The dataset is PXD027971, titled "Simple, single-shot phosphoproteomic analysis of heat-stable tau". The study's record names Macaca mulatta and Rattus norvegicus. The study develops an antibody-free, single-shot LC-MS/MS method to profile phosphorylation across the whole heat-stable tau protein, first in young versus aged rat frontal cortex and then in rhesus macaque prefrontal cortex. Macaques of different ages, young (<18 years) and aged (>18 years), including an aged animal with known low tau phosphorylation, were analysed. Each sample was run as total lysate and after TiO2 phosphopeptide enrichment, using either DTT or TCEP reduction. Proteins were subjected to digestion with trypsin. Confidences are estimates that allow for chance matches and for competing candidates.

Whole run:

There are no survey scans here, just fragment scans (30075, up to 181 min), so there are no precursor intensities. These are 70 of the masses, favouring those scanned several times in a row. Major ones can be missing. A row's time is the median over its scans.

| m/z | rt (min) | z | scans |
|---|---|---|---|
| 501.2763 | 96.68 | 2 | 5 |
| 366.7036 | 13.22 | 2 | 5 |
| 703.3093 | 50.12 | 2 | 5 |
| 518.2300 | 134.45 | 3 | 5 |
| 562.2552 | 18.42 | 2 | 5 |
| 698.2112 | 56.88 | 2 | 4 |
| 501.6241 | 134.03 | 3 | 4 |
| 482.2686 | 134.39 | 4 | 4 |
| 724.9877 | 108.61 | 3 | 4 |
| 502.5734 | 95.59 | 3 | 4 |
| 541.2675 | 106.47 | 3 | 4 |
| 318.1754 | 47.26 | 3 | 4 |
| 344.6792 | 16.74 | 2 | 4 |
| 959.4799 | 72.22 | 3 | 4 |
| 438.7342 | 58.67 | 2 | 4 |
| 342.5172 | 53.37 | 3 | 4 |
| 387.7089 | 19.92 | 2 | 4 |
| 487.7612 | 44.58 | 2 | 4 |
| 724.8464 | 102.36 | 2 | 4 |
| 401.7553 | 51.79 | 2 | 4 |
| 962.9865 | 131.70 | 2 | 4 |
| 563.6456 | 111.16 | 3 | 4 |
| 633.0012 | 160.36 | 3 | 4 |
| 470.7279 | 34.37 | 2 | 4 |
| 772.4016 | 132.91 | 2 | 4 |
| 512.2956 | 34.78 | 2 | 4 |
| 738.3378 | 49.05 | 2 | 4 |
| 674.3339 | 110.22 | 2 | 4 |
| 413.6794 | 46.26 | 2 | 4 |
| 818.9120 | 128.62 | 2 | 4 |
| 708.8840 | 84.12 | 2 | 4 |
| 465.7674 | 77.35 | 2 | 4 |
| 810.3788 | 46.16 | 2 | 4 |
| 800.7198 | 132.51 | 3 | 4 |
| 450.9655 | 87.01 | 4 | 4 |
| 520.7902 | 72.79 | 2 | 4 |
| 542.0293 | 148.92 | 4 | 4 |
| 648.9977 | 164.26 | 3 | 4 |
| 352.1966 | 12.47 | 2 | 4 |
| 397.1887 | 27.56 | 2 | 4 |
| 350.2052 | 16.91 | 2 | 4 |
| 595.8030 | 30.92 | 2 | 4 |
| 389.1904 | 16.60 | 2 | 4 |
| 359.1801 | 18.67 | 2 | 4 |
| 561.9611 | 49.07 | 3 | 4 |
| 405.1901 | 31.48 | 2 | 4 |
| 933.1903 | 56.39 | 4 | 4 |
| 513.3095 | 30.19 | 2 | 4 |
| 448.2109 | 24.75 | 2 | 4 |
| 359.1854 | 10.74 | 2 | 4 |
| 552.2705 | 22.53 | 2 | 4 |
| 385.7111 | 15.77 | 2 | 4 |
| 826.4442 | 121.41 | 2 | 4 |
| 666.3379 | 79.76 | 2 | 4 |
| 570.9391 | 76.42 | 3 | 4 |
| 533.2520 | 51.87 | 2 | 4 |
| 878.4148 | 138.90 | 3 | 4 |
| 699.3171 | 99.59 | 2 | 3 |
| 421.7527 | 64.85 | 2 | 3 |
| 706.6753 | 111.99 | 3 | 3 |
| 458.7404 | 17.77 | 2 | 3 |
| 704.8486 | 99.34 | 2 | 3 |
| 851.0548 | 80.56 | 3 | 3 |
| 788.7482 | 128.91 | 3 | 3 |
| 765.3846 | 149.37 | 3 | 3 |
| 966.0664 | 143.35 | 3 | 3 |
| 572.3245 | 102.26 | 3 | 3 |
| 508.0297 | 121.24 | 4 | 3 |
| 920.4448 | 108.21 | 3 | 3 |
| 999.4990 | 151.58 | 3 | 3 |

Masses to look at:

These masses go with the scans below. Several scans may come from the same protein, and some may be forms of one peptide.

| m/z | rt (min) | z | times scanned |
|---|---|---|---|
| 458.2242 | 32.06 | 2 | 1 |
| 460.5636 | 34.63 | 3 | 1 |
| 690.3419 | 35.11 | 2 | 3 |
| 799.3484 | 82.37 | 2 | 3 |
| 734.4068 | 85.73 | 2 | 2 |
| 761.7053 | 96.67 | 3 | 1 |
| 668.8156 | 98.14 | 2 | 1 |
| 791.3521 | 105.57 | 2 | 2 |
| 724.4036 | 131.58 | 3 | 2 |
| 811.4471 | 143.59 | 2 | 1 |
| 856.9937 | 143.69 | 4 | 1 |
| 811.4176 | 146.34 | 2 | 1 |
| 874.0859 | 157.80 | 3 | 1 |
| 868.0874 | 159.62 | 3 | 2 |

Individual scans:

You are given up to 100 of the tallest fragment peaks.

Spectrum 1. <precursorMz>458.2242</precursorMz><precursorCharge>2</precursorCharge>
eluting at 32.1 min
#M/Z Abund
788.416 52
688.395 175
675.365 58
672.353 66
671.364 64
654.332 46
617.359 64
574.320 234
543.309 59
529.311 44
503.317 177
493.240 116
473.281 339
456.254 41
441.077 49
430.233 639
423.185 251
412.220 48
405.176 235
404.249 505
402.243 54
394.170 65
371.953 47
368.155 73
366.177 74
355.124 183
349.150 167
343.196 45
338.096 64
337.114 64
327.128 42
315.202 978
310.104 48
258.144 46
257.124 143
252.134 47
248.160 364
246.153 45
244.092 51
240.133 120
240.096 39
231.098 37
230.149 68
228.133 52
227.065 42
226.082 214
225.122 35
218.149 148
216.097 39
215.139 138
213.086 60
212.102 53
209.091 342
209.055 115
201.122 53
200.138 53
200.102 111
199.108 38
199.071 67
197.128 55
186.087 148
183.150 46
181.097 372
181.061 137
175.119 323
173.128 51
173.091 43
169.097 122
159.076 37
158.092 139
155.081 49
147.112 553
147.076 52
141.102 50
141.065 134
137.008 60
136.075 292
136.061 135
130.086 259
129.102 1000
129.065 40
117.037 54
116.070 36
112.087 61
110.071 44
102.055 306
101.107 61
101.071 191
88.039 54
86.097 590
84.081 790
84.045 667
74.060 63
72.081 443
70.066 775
Candidates, best first:
- ENEIDPAK - 0.99
Fragment assignments: 70.066 immonium P | 84.045 immonium E-H2O | 84.081 immonium K-NH3 | 86.097 immonium L/I | 88.039 immonium D | 101.107 immonium K | 102.055 a1 | 129.102 y1-H2O | 130.086 y1-NH3 | 147.112 y1 | 200.138 y2-H2O | 201.122 y2-NH3 | 216.097 a2 | 218.149 y2 | 226.082 b2-H2O | 227.065 b2-NH3 | 244.092 b2 | 315.202 y3 | 355.124 b3-H2O | 412.220 y4-H2O | 430.233 y4 | 543.309 y5 | 672.353 y6
Likely also present: EPANVGVTK, charge 2, m/z 457.75; its peaks: 248.160 y2 | 404.249 y4 | 503.317 y5 | 617.359 y6 | 688.395 y7

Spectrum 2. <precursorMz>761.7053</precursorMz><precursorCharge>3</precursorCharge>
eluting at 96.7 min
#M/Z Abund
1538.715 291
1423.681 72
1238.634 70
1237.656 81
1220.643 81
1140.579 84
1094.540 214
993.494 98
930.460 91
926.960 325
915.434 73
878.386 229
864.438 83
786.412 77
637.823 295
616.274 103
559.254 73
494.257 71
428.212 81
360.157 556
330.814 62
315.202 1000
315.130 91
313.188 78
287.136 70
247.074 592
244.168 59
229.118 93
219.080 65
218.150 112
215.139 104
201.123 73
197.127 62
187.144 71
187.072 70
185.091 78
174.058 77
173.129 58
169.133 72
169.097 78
Candidates, best first:
- MDLAPSKDMGPPKENEIDPAK - 0.90
Fragment assignments: 169.097 internal-AP | 185.091 internal-PS | 201.123 y2-NH3 | 218.150 y2 | 219.080 a2 | 229.118 internal-DL | 247.074 b2 | 313.188 internal-PSK | 315.202 y3 | 360.157 b3 | 559.254 internal-PSKDM | 616.274 internal-PSKDMG | 786.412 y7 | 915.434 y8 | 926.960 y17(2+) | 1140.579 y10 | 1237.656 y11
Likely also present: ADQLTEEQIAEFK, charge 2, m/z 761.38; its peaks: 187.072 b2 | 315.130 b3 | 428.212 b4 | 494.257 y4 | 864.438 y7 | 1094.540 y9

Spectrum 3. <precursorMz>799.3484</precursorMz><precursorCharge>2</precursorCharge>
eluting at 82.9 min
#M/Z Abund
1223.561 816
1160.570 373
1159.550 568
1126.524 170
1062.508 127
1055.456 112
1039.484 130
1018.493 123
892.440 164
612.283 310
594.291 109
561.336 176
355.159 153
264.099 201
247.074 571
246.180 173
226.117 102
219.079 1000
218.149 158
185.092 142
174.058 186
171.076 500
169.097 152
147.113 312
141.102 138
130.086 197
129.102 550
Candidates, best first:
- DMQPSM(ox)ESDMALVK - 0.98
Fragment assignments: 129.102 y1-H2O | 130.086 y1-NH3 | 147.113 y1 | 185.092 internal-PS | 219.079 a2 | 226.117 internal-QP | 246.180 y2 | 247.074 b2 | 561.336 y5 | 612.283 y11(2+) | 892.440 y8 | 1039.484 y9 | 1062.508 y10-CH4SO | 1223.561 y11

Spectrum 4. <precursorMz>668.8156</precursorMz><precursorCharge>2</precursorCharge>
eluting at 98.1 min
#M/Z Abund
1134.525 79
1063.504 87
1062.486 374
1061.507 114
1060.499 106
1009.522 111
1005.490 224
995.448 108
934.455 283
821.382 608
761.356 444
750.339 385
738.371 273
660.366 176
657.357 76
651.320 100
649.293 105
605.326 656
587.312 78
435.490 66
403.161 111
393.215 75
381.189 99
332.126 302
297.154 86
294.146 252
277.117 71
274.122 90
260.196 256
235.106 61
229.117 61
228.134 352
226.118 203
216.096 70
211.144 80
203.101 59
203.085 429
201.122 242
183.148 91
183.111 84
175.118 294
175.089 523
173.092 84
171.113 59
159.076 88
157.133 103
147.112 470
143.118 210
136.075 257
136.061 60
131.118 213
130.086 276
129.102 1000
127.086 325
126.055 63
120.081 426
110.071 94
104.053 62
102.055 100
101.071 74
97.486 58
Candidates, best first:
- AMEALATAEQACK - 0.99
Fragment assignments: 101.071 immonium Q | 102.055 immonium E | 104.053 immonium M | 129.102 y1-H2O | 130.086 y1-NH3 | 147.112 y1 | 175.089 a2 | 203.085 b2 | 332.126 b3 | 403.161 b4 | 649.293 y6 | 750.339 y7 | 821.382 y8 | 934.455 y9 | 1005.490 y10 | 1134.525 y11

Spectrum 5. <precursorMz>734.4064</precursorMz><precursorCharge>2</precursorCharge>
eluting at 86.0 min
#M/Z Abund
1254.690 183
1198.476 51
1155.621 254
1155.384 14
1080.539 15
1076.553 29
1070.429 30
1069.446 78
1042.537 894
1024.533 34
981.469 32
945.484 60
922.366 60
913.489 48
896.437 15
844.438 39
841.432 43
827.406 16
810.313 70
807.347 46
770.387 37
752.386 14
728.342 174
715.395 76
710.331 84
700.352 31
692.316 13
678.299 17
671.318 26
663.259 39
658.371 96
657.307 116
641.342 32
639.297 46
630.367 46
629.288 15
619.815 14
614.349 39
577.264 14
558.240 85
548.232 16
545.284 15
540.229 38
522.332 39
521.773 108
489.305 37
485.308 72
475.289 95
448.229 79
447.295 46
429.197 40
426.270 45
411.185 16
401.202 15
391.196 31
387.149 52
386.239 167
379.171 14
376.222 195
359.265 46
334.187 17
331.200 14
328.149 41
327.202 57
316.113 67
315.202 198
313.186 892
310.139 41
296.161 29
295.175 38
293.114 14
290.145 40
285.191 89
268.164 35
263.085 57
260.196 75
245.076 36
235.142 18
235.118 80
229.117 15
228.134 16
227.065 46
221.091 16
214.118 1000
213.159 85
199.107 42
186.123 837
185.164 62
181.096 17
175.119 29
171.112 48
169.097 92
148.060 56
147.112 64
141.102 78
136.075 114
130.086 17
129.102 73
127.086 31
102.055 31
Candidates, best first:
- NVVLPTETEVAPAK - 0.99
Fragment assignments: 102.055 immonium E | 129.102 y1-H2O | 130.086 y1-NH3 | 141.102 internal-AP-CO | 147.112 y1 | 169.097 internal-AP | 171.112 internal-VA | 181.096 internal-PT-H2O | 185.164 internal-VL-CO | 186.123 a2 | 199.107 internal-PT | 213.159 internal-VL | 214.118 b2 | 229.117 internal-EV | 268.164 internal-VAP | 285.191 a3 | 295.175 b3-H2O | 296.161 b3-NH3 | 310.139 internal-PTE-H2O | 313.186 b3 | 315.202 y3 | 328.149 internal-PTE | 386.239 y4 | 401.202 internal-TEVA | 426.270 b4 | 429.197 internal-PTET | 485.308 y5 | 521.773 y10(2+) | 558.240 internal-PTETE | 614.349 y6 | 657.307 internal-PTETEV | 715.395 y7 | 827.406 y8-NH3 | 844.438 y8 | 945.484 y9 | 1024.533 y10-H2O | 1042.537 y10 | 1155.621 y11 | 1254.690 y12

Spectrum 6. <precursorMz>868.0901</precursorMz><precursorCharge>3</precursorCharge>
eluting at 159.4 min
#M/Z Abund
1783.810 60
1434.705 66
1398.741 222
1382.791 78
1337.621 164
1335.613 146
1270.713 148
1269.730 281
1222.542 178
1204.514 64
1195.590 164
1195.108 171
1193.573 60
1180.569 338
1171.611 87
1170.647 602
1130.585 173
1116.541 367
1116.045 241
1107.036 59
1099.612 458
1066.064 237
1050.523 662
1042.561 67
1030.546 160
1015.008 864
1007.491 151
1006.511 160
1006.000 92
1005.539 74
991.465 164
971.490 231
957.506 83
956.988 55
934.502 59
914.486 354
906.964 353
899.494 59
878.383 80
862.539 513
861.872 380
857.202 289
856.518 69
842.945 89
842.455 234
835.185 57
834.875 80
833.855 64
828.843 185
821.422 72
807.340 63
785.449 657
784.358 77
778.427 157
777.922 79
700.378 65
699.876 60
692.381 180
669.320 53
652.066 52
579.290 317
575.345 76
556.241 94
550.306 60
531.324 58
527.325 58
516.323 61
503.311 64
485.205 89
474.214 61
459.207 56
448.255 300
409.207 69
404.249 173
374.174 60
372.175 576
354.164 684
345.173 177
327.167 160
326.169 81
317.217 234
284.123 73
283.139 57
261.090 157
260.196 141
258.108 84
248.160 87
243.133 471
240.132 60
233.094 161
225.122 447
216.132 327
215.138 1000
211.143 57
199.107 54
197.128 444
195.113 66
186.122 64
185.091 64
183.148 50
Candidates, best first:
- EIEMASEEERPPAQALEIMMGLK - 0.99
Fragment assignments: 195.113 internal-PP | 215.138 a2 | 225.122 b2-H2O | 233.094 internal-EM-CO | 243.133 b2 | 260.196 y2 | 261.090 internal-EM | 317.217 y3 | 354.164 b3-H2O | 372.175 b3 | 374.174 internal-IEM | 448.255 y4 | 485.205 b4-H2O | 556.241 b5-H2O | 579.290 y5 | 692.381 y6 | 699.876 y13(2+) | 700.378 y13(2+) 13C | 777.922 y14(2+) | 821.422 y7 | 834.875 b15(2+) | 842.455 y15(2+) | 906.964 y16(2+) | 934.502 y8 | 971.490 y17(2+) | 1005.539 y9 | 1006.000 y18-H2O(2+) | 1015.008 y18(2+) | 1050.523 y19(2+) | 1107.036 y20-H2O(2+) | 1116.045 y20(2+) | 1116.541 y20(2+) 13C | 1180.569 y21(2+) | 1204.514 b10 | 1398.741 y13

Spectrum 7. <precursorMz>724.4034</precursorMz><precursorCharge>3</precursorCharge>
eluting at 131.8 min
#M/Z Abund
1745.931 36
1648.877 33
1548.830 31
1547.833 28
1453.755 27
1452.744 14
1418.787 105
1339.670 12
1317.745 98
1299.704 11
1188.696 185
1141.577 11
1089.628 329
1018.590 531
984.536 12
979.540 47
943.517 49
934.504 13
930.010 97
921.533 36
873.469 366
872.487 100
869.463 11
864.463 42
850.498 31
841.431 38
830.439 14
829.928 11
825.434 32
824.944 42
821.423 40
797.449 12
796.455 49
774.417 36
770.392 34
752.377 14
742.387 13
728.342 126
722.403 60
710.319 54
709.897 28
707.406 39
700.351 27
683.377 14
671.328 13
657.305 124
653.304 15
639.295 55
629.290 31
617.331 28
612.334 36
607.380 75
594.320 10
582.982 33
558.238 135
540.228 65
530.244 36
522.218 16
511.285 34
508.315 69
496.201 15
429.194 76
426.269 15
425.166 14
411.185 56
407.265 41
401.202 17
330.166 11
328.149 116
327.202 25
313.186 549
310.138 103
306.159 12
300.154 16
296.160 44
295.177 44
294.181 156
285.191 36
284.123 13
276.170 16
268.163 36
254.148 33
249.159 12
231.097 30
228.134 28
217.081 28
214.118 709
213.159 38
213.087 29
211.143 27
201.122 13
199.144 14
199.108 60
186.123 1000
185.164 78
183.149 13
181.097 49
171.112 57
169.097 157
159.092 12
Against scan 5, this peptide measures about 703.39 Da heavier. Shared peaks include that scan's b2, b3 and b4. Shifted by that mass: that scan's y1 to 850.498 (y7 here), y3 to 1018.590 (y9 here), y4 to 1089.628 (y10 here), y5 to 1188.696 (y11 here), y6 to 1317.745 (y12 here).
Candidates, best first:
- NVVLPTETEVAPAKDVTLFK - 0.99
Fragment assignments: 169.097 internal-AP | 171.112 internal-VA | 181.097 internal-PT-H2O | 183.149 internal-LP-CO | 185.164 internal-VL-CO | 186.123 a2 | 199.108 internal-PT | 199.144 internal-VV | 201.122 internal-VT | 211.143 internal-LP | 213.087 internal-TE-H2O | 213.159 internal-VL | 214.118 b2 | 231.097 internal-TE | 268.163 internal-VAP | 276.170 y2-H2O | 285.191 a3 | 294.181 y2 | 295.177 b3-H2O | 296.160 b3-NH3 | 300.154 internal-EVA | 310.138 internal-PTE-H2O | 313.186 b3 | 328.149 internal-PTE | 330.166 internal-TEV | 401.202 internal-TEVA | 407.265 y3 | 426.269 b4 | 429.194 internal-PTET | 508.315 y4 | 511.285 internal-PAKDV | 558.238 internal-PTETE | 607.380 y5 | 612.334 internal-PAKDVT | 657.305 internal-PTETEV | 709.897 y13(2+) | 722.403 y6 | 774.417 y14(2+) | 824.944 y15(2+) | 850.498 y7 | 864.463 y16-H2O(2+) | 873.469 y16(2+) | 921.533 y8 | 930.010 y17(2+) | 979.540 y18(2+) | 1018.590 y9 | 1089.628 y10 | 1188.696 y11 | 1317.745 y12 | 1418.787 y13 | 1547.833 y14 | 1548.830 y14 13C | 1648.877 y15 | 1745.931 y16

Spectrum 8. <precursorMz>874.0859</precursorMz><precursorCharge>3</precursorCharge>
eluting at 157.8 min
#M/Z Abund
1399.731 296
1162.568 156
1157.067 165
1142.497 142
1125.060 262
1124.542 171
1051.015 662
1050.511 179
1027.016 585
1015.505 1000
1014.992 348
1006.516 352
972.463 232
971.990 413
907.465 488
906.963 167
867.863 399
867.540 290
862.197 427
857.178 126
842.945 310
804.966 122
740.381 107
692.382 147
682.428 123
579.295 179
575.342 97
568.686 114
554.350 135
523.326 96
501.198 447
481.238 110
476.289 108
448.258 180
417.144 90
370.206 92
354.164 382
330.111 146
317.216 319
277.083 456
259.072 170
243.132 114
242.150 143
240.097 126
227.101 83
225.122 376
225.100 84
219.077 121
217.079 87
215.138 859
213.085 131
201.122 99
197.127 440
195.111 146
Candidates, best first:
- EIEM(ox)ASEEERPPAQ(deam)ALEIMMGLK at M+1 - 0.90
Fragment assignments: 195.111 internal-PP | 215.138 a2 | 217.079 internal-SE | 219.077 internal-M(ox)A | 225.122 b2-H2O | 243.132 b2 | 259.072 internal-EM(ox)-H2O | 277.083 internal-EM(ox) | 317.216 y3 | 354.164 b3-H2O | 448.258 y4 | 501.198 b4-H2O | 579.295 y5 | 692.382 y6 | 842.945 y15(2+) | 907.465 y16(2+) | 971.990 y17(2+) | 1015.505 y18(2+) | 1051.015 y19(2+) | 1124.542 y20(2+) | 1399.731 y13

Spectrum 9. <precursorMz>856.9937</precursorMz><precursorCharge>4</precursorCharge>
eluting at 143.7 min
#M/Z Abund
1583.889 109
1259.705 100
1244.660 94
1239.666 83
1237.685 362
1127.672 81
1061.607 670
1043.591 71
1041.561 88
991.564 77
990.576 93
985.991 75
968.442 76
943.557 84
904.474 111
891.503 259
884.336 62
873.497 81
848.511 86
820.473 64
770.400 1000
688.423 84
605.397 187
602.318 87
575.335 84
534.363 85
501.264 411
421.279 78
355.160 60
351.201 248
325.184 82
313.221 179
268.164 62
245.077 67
Candidates, best first:
- EPVRAPAVAVAPTPVQPPIIIAPVATVPATPQEK - 0.90
Fragment assignments: 268.164 internal-PAV | 325.184 internal-PVQ | 355.160 internal-PQE | 421.279 internal-PPII | 501.264 y4 | 534.363 internal-PPIII | 602.318 y5 | 605.397 internal-PPIIIA | 770.400 y7 | 820.473 b8 | 873.497 b9-H2O | 891.503 b9 | 990.576 b10 | 1041.561 y10 | 1043.591 b11-H2O | 1061.607 b11 | 1237.685 y12 | 1259.705 b13 | 1583.889 b16

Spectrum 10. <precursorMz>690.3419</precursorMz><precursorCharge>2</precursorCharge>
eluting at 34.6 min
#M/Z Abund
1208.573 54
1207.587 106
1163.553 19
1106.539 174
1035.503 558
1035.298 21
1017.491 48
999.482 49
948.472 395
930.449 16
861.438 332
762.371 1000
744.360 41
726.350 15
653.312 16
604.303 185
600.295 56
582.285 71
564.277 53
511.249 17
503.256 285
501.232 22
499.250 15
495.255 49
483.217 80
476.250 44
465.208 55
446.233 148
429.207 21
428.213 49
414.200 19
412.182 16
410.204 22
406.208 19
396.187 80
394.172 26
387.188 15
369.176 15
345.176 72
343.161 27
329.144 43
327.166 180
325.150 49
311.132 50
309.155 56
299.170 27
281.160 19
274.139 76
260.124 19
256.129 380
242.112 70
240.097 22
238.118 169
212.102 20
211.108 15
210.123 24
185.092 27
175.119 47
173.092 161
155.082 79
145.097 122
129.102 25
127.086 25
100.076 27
Candidates, best first:
- ATTASSVASTGPSSR - 0.99
Fragment assignments: 145.097 a2 | 155.082 b2-H2O | 173.092 b2 | 175.119 y1 | 185.092 internal-PS | 242.112 internal-GPS | 256.129 b3-H2O | 260.124 internal-TAS | 274.139 b3 | 327.166 b4-H2O | 329.144 internal-GPSS | 343.161 internal-STGP | 345.176 b4 | 414.200 b5-H2O | 429.207 y4-NH3 | 446.233 y4 | 501.232 b6-H2O | 503.256 y5 | 600.295 b7-H2O | 604.303 y6 | 744.360 y8-H2O | 762.371 y8 | 861.438 y9 | 948.472 y10 | 1017.491 y11-H2O | 1035.503 y11 | 1106.539 y12 | 1207.587 y13

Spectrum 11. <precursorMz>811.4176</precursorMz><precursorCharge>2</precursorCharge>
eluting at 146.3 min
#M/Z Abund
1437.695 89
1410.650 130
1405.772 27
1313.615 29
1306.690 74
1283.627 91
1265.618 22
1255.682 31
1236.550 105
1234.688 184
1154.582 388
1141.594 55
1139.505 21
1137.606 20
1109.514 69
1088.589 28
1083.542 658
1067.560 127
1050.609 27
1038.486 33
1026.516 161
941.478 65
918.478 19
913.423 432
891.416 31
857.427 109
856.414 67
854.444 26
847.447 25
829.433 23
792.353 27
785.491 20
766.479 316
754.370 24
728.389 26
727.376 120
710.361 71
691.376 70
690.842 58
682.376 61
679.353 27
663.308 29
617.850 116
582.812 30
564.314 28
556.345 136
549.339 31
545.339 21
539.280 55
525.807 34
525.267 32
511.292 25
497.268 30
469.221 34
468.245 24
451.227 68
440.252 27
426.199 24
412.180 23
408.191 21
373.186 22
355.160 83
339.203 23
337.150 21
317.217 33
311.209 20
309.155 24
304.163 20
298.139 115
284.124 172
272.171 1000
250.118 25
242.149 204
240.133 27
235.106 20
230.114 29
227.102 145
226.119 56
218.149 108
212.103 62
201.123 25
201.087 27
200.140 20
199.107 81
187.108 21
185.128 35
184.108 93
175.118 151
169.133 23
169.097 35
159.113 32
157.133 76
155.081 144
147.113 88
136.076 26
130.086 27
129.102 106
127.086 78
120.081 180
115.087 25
Candidates, best first:
- LAGPEAGLGEYLFER - 0.99
Fragment assignments: 120.081 immonium F | 136.076 immonium Y | 157.133 a2 | 175.118 y1 | 185.128 b2 | 226.119 internal-AGP | 242.149 b3 | 284.124 internal-GPE | 298.139 internal-PEA | 304.163 y2 | 311.209 a4 | 339.203 b4 | 355.160 internal-AGPE | 440.252 a5 | 451.227 y3 | 468.245 b5 | 525.267 internal-PEAGLG | 539.280 b6 | 564.314 y4 | 690.842 y12(2+) | 691.376 b8-H2O | 727.376 y5 | 856.414 y6 | 1026.516 y8 | 1083.542 y9 | 1154.582 y10 | 1265.618 y11-H2O | 1283.627 y11 | 1437.695 y13

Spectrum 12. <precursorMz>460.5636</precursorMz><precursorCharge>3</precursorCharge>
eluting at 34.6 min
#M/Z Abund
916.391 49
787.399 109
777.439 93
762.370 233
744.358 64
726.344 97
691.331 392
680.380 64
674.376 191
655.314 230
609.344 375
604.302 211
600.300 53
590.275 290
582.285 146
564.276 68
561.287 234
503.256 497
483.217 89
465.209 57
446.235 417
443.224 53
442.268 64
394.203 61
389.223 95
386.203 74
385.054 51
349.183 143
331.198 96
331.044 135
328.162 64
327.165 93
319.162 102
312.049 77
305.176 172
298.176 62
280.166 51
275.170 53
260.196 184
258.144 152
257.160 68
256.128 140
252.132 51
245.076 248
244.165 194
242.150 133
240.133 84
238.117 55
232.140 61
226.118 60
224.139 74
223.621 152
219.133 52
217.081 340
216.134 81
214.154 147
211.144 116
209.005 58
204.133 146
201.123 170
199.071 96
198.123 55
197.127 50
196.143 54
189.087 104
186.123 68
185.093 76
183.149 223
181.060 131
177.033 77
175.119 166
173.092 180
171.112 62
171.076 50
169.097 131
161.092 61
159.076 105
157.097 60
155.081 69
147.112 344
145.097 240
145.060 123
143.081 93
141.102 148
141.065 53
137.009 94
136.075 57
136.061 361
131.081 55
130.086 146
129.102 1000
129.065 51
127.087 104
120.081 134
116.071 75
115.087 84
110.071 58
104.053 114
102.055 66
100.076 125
The same neutral mass as scan 10, at another charge and at about the same time. Recurring here: that scan's b2, y1, y4, y5, y6 and y8.
Candidates, best first:
- ATTASSVASTGPSSR - 0.99
Fragment assignments: 145.097 a2 | 155.081 b2-H2O | 173.092 b2 | 175.119 y1 | 223.621 y4(2+) | 240.133 internal-SVA-H2O | 252.132 y5(2+) | 256.128 b3-H2O | 258.144 internal-SVA | 327.165 b4-H2O | 349.183 y3 | 446.235 y4 | 503.256 y5 | 600.300 b7-H2O | 604.302 y6 | 691.331 y7 | 744.358 y8-H2O | 762.370 y8

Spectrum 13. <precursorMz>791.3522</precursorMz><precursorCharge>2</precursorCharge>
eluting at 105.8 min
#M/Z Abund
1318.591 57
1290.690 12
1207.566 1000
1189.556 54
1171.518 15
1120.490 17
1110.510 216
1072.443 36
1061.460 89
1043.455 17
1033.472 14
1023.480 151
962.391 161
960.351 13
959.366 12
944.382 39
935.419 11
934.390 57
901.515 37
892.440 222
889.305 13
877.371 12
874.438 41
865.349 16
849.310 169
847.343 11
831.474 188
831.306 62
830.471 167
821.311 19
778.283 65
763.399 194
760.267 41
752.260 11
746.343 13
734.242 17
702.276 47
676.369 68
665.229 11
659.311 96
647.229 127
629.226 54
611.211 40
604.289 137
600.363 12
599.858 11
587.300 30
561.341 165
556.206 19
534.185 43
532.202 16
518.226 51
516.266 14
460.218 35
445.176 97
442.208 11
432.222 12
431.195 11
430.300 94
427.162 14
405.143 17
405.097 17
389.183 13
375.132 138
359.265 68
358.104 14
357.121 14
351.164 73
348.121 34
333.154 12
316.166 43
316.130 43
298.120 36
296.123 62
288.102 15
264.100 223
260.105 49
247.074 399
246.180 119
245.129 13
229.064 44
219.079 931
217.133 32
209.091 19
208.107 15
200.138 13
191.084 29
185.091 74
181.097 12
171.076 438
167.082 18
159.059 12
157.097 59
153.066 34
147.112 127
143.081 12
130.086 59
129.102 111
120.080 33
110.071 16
Relative to scan 3, this peptide measures about 15.99 Da lighter. The peaks in common include that scan's b2, y1, y2, y5 and y8. Moved by the same mass, divided by the ion's charge: scan 3's y9 to 1023.480, y11 to 1207.566, y11(2+) to 604.289.
Candidates, best first:
- DMQPSMESDMALVK - 0.99
Fragment assignments: 129.102 y1-H2O | 130.086 y1-NH3 | 147.112 y1 | 157.097 internal-PS-CO | 167.082 internal-PS-H2O | 185.091 internal-PS | 219.079 a2 | 229.064 b2-H2O | 246.180 y2 | 247.074 b2 | 260.105 internal-MQ | 298.120 internal-PSM-H2O | 316.130 internal-PSM | 316.166 internal-MAL | 348.121 internal-SME | 357.121 b3-H2O | 358.104 b3-NH3 | 359.265 y3 | 375.132 b3 | 405.143 internal-SDMA | 430.300 y4 | 431.195 internal-DMAL | 445.176 internal-PSME | 532.202 internal-PSMES | 561.341 y5 | 604.289 y11(2+) | 647.229 internal-PSMESD | 659.311 y12-H2O(2+) | 676.369 y6 | 763.399 y7 | 874.438 y8-H2O | 889.305 b8-NH3 | 892.440 y8 | 1023.480 y9 | 1110.510 y10 | 1189.556 y11-H2O | 1207.566 y11 | 1318.591 y12-NH3

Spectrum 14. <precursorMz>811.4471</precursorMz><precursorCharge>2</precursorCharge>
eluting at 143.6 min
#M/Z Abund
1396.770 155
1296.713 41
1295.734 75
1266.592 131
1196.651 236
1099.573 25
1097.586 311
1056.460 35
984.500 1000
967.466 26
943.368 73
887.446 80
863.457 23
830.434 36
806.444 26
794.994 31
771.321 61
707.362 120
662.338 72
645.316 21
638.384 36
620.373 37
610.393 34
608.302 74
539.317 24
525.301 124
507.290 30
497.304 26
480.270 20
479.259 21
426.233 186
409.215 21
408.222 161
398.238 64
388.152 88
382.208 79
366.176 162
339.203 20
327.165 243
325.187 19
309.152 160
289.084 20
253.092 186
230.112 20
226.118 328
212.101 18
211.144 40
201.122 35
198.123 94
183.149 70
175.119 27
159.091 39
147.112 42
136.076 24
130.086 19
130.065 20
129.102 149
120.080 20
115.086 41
Candidates, best first:
- PQTVVLPGPAPWGFR - 0.99
Fragment assignments: 120.080 immonium F | 159.091 immonium W | 175.119 y1 | 183.149 internal-LP-CO | 198.123 a2 | 201.122 internal-TV | 211.144 internal-LP | 212.101 internal-QT-H2O | 226.118 b2 | 230.112 internal-QT | 309.152 b3-H2O | 327.165 b3 | 398.238 a4 | 408.222 b4-H2O | 426.233 b4 | 497.304 a5 | 507.290 b5-H2O | 525.301 b5 | 610.393 a6 | 620.373 b6-H2O | 638.384 b6 | 645.316 y5-NH3 | 662.338 y5 | 830.434 y7 | 887.446 y8 | 967.466 y9-NH3 | 984.500 y9 | 1097.586 y10 | 1196.651 y11 | 1396.770 y13
Likely also present: DHIIEVVGSSMPLIGDHQDEDK, charge 3, m/z 812.06; its peaks: 147.112 y1 | 253.092 b2 | 366.176 b3 | 479.259 b4 | 608.302 b5 | 771.321 y6 | 863.457 b8 | 943.368 y8 | 1056.460 y9 | 1266.592 y11

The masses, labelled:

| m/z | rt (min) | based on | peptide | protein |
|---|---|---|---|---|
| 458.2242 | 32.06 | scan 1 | ENEIDPAK | MAP4 |
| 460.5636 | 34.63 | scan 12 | ATTASSVASTGPSSR | MAP4 |
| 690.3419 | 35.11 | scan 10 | ATTASSVASTGPSSR | MAP4 |
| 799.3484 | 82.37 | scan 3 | DMQPSM(ox)ESDMALVK | MAP4 |
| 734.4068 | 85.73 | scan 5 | NVVLPTETEVAPAK | MAP4 |
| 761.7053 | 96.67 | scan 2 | MDLAPSKDMGPPKENEIDPAK | MAP4 |
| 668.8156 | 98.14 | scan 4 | AMEALATAEQACK | RRBP1 |
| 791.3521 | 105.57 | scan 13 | DMQPSMESDMALVK | MAP4 |
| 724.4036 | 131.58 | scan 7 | NVVLPTETEVAPAKDVTLFK | MAP4 |
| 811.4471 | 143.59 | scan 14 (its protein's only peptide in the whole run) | PQTVVLPGPAPWGFR | PDLIM3 (rests on one peptide) |
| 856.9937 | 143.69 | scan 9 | EPVRAPAVAVAPTPVQPPIIIAPVATVPATPQEK | RRBP1 |
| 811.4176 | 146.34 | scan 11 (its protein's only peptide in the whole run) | LAGPEAGLGEYLFER | FTL (rests on one peptide) |
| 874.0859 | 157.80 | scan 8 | EIEM(ox)ASEEERPPAQ(deam)ALEIMMGLK at M+1 | MAP4 |
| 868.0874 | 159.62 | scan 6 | EIEMASEEERPPAQALEIMMGLK | MAP4 |

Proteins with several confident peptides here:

- Scans 1, 2, 3, 5, 6, 7, 8, 10, 12 and 13: 7 peptides of Microtubule-associated protein (MAP4, F7BEU8). These scans cover residues 233-255, 300-313, 342-361, 371-391 and 1938-1952 of its 2279 residues.
- Scans 4 and 9: 2 peptides of Ribosome-binding protein 1 (RRBP1, F6TEB4). These scans cover residues 98-131 and 1057-1069 of its 1548 residues.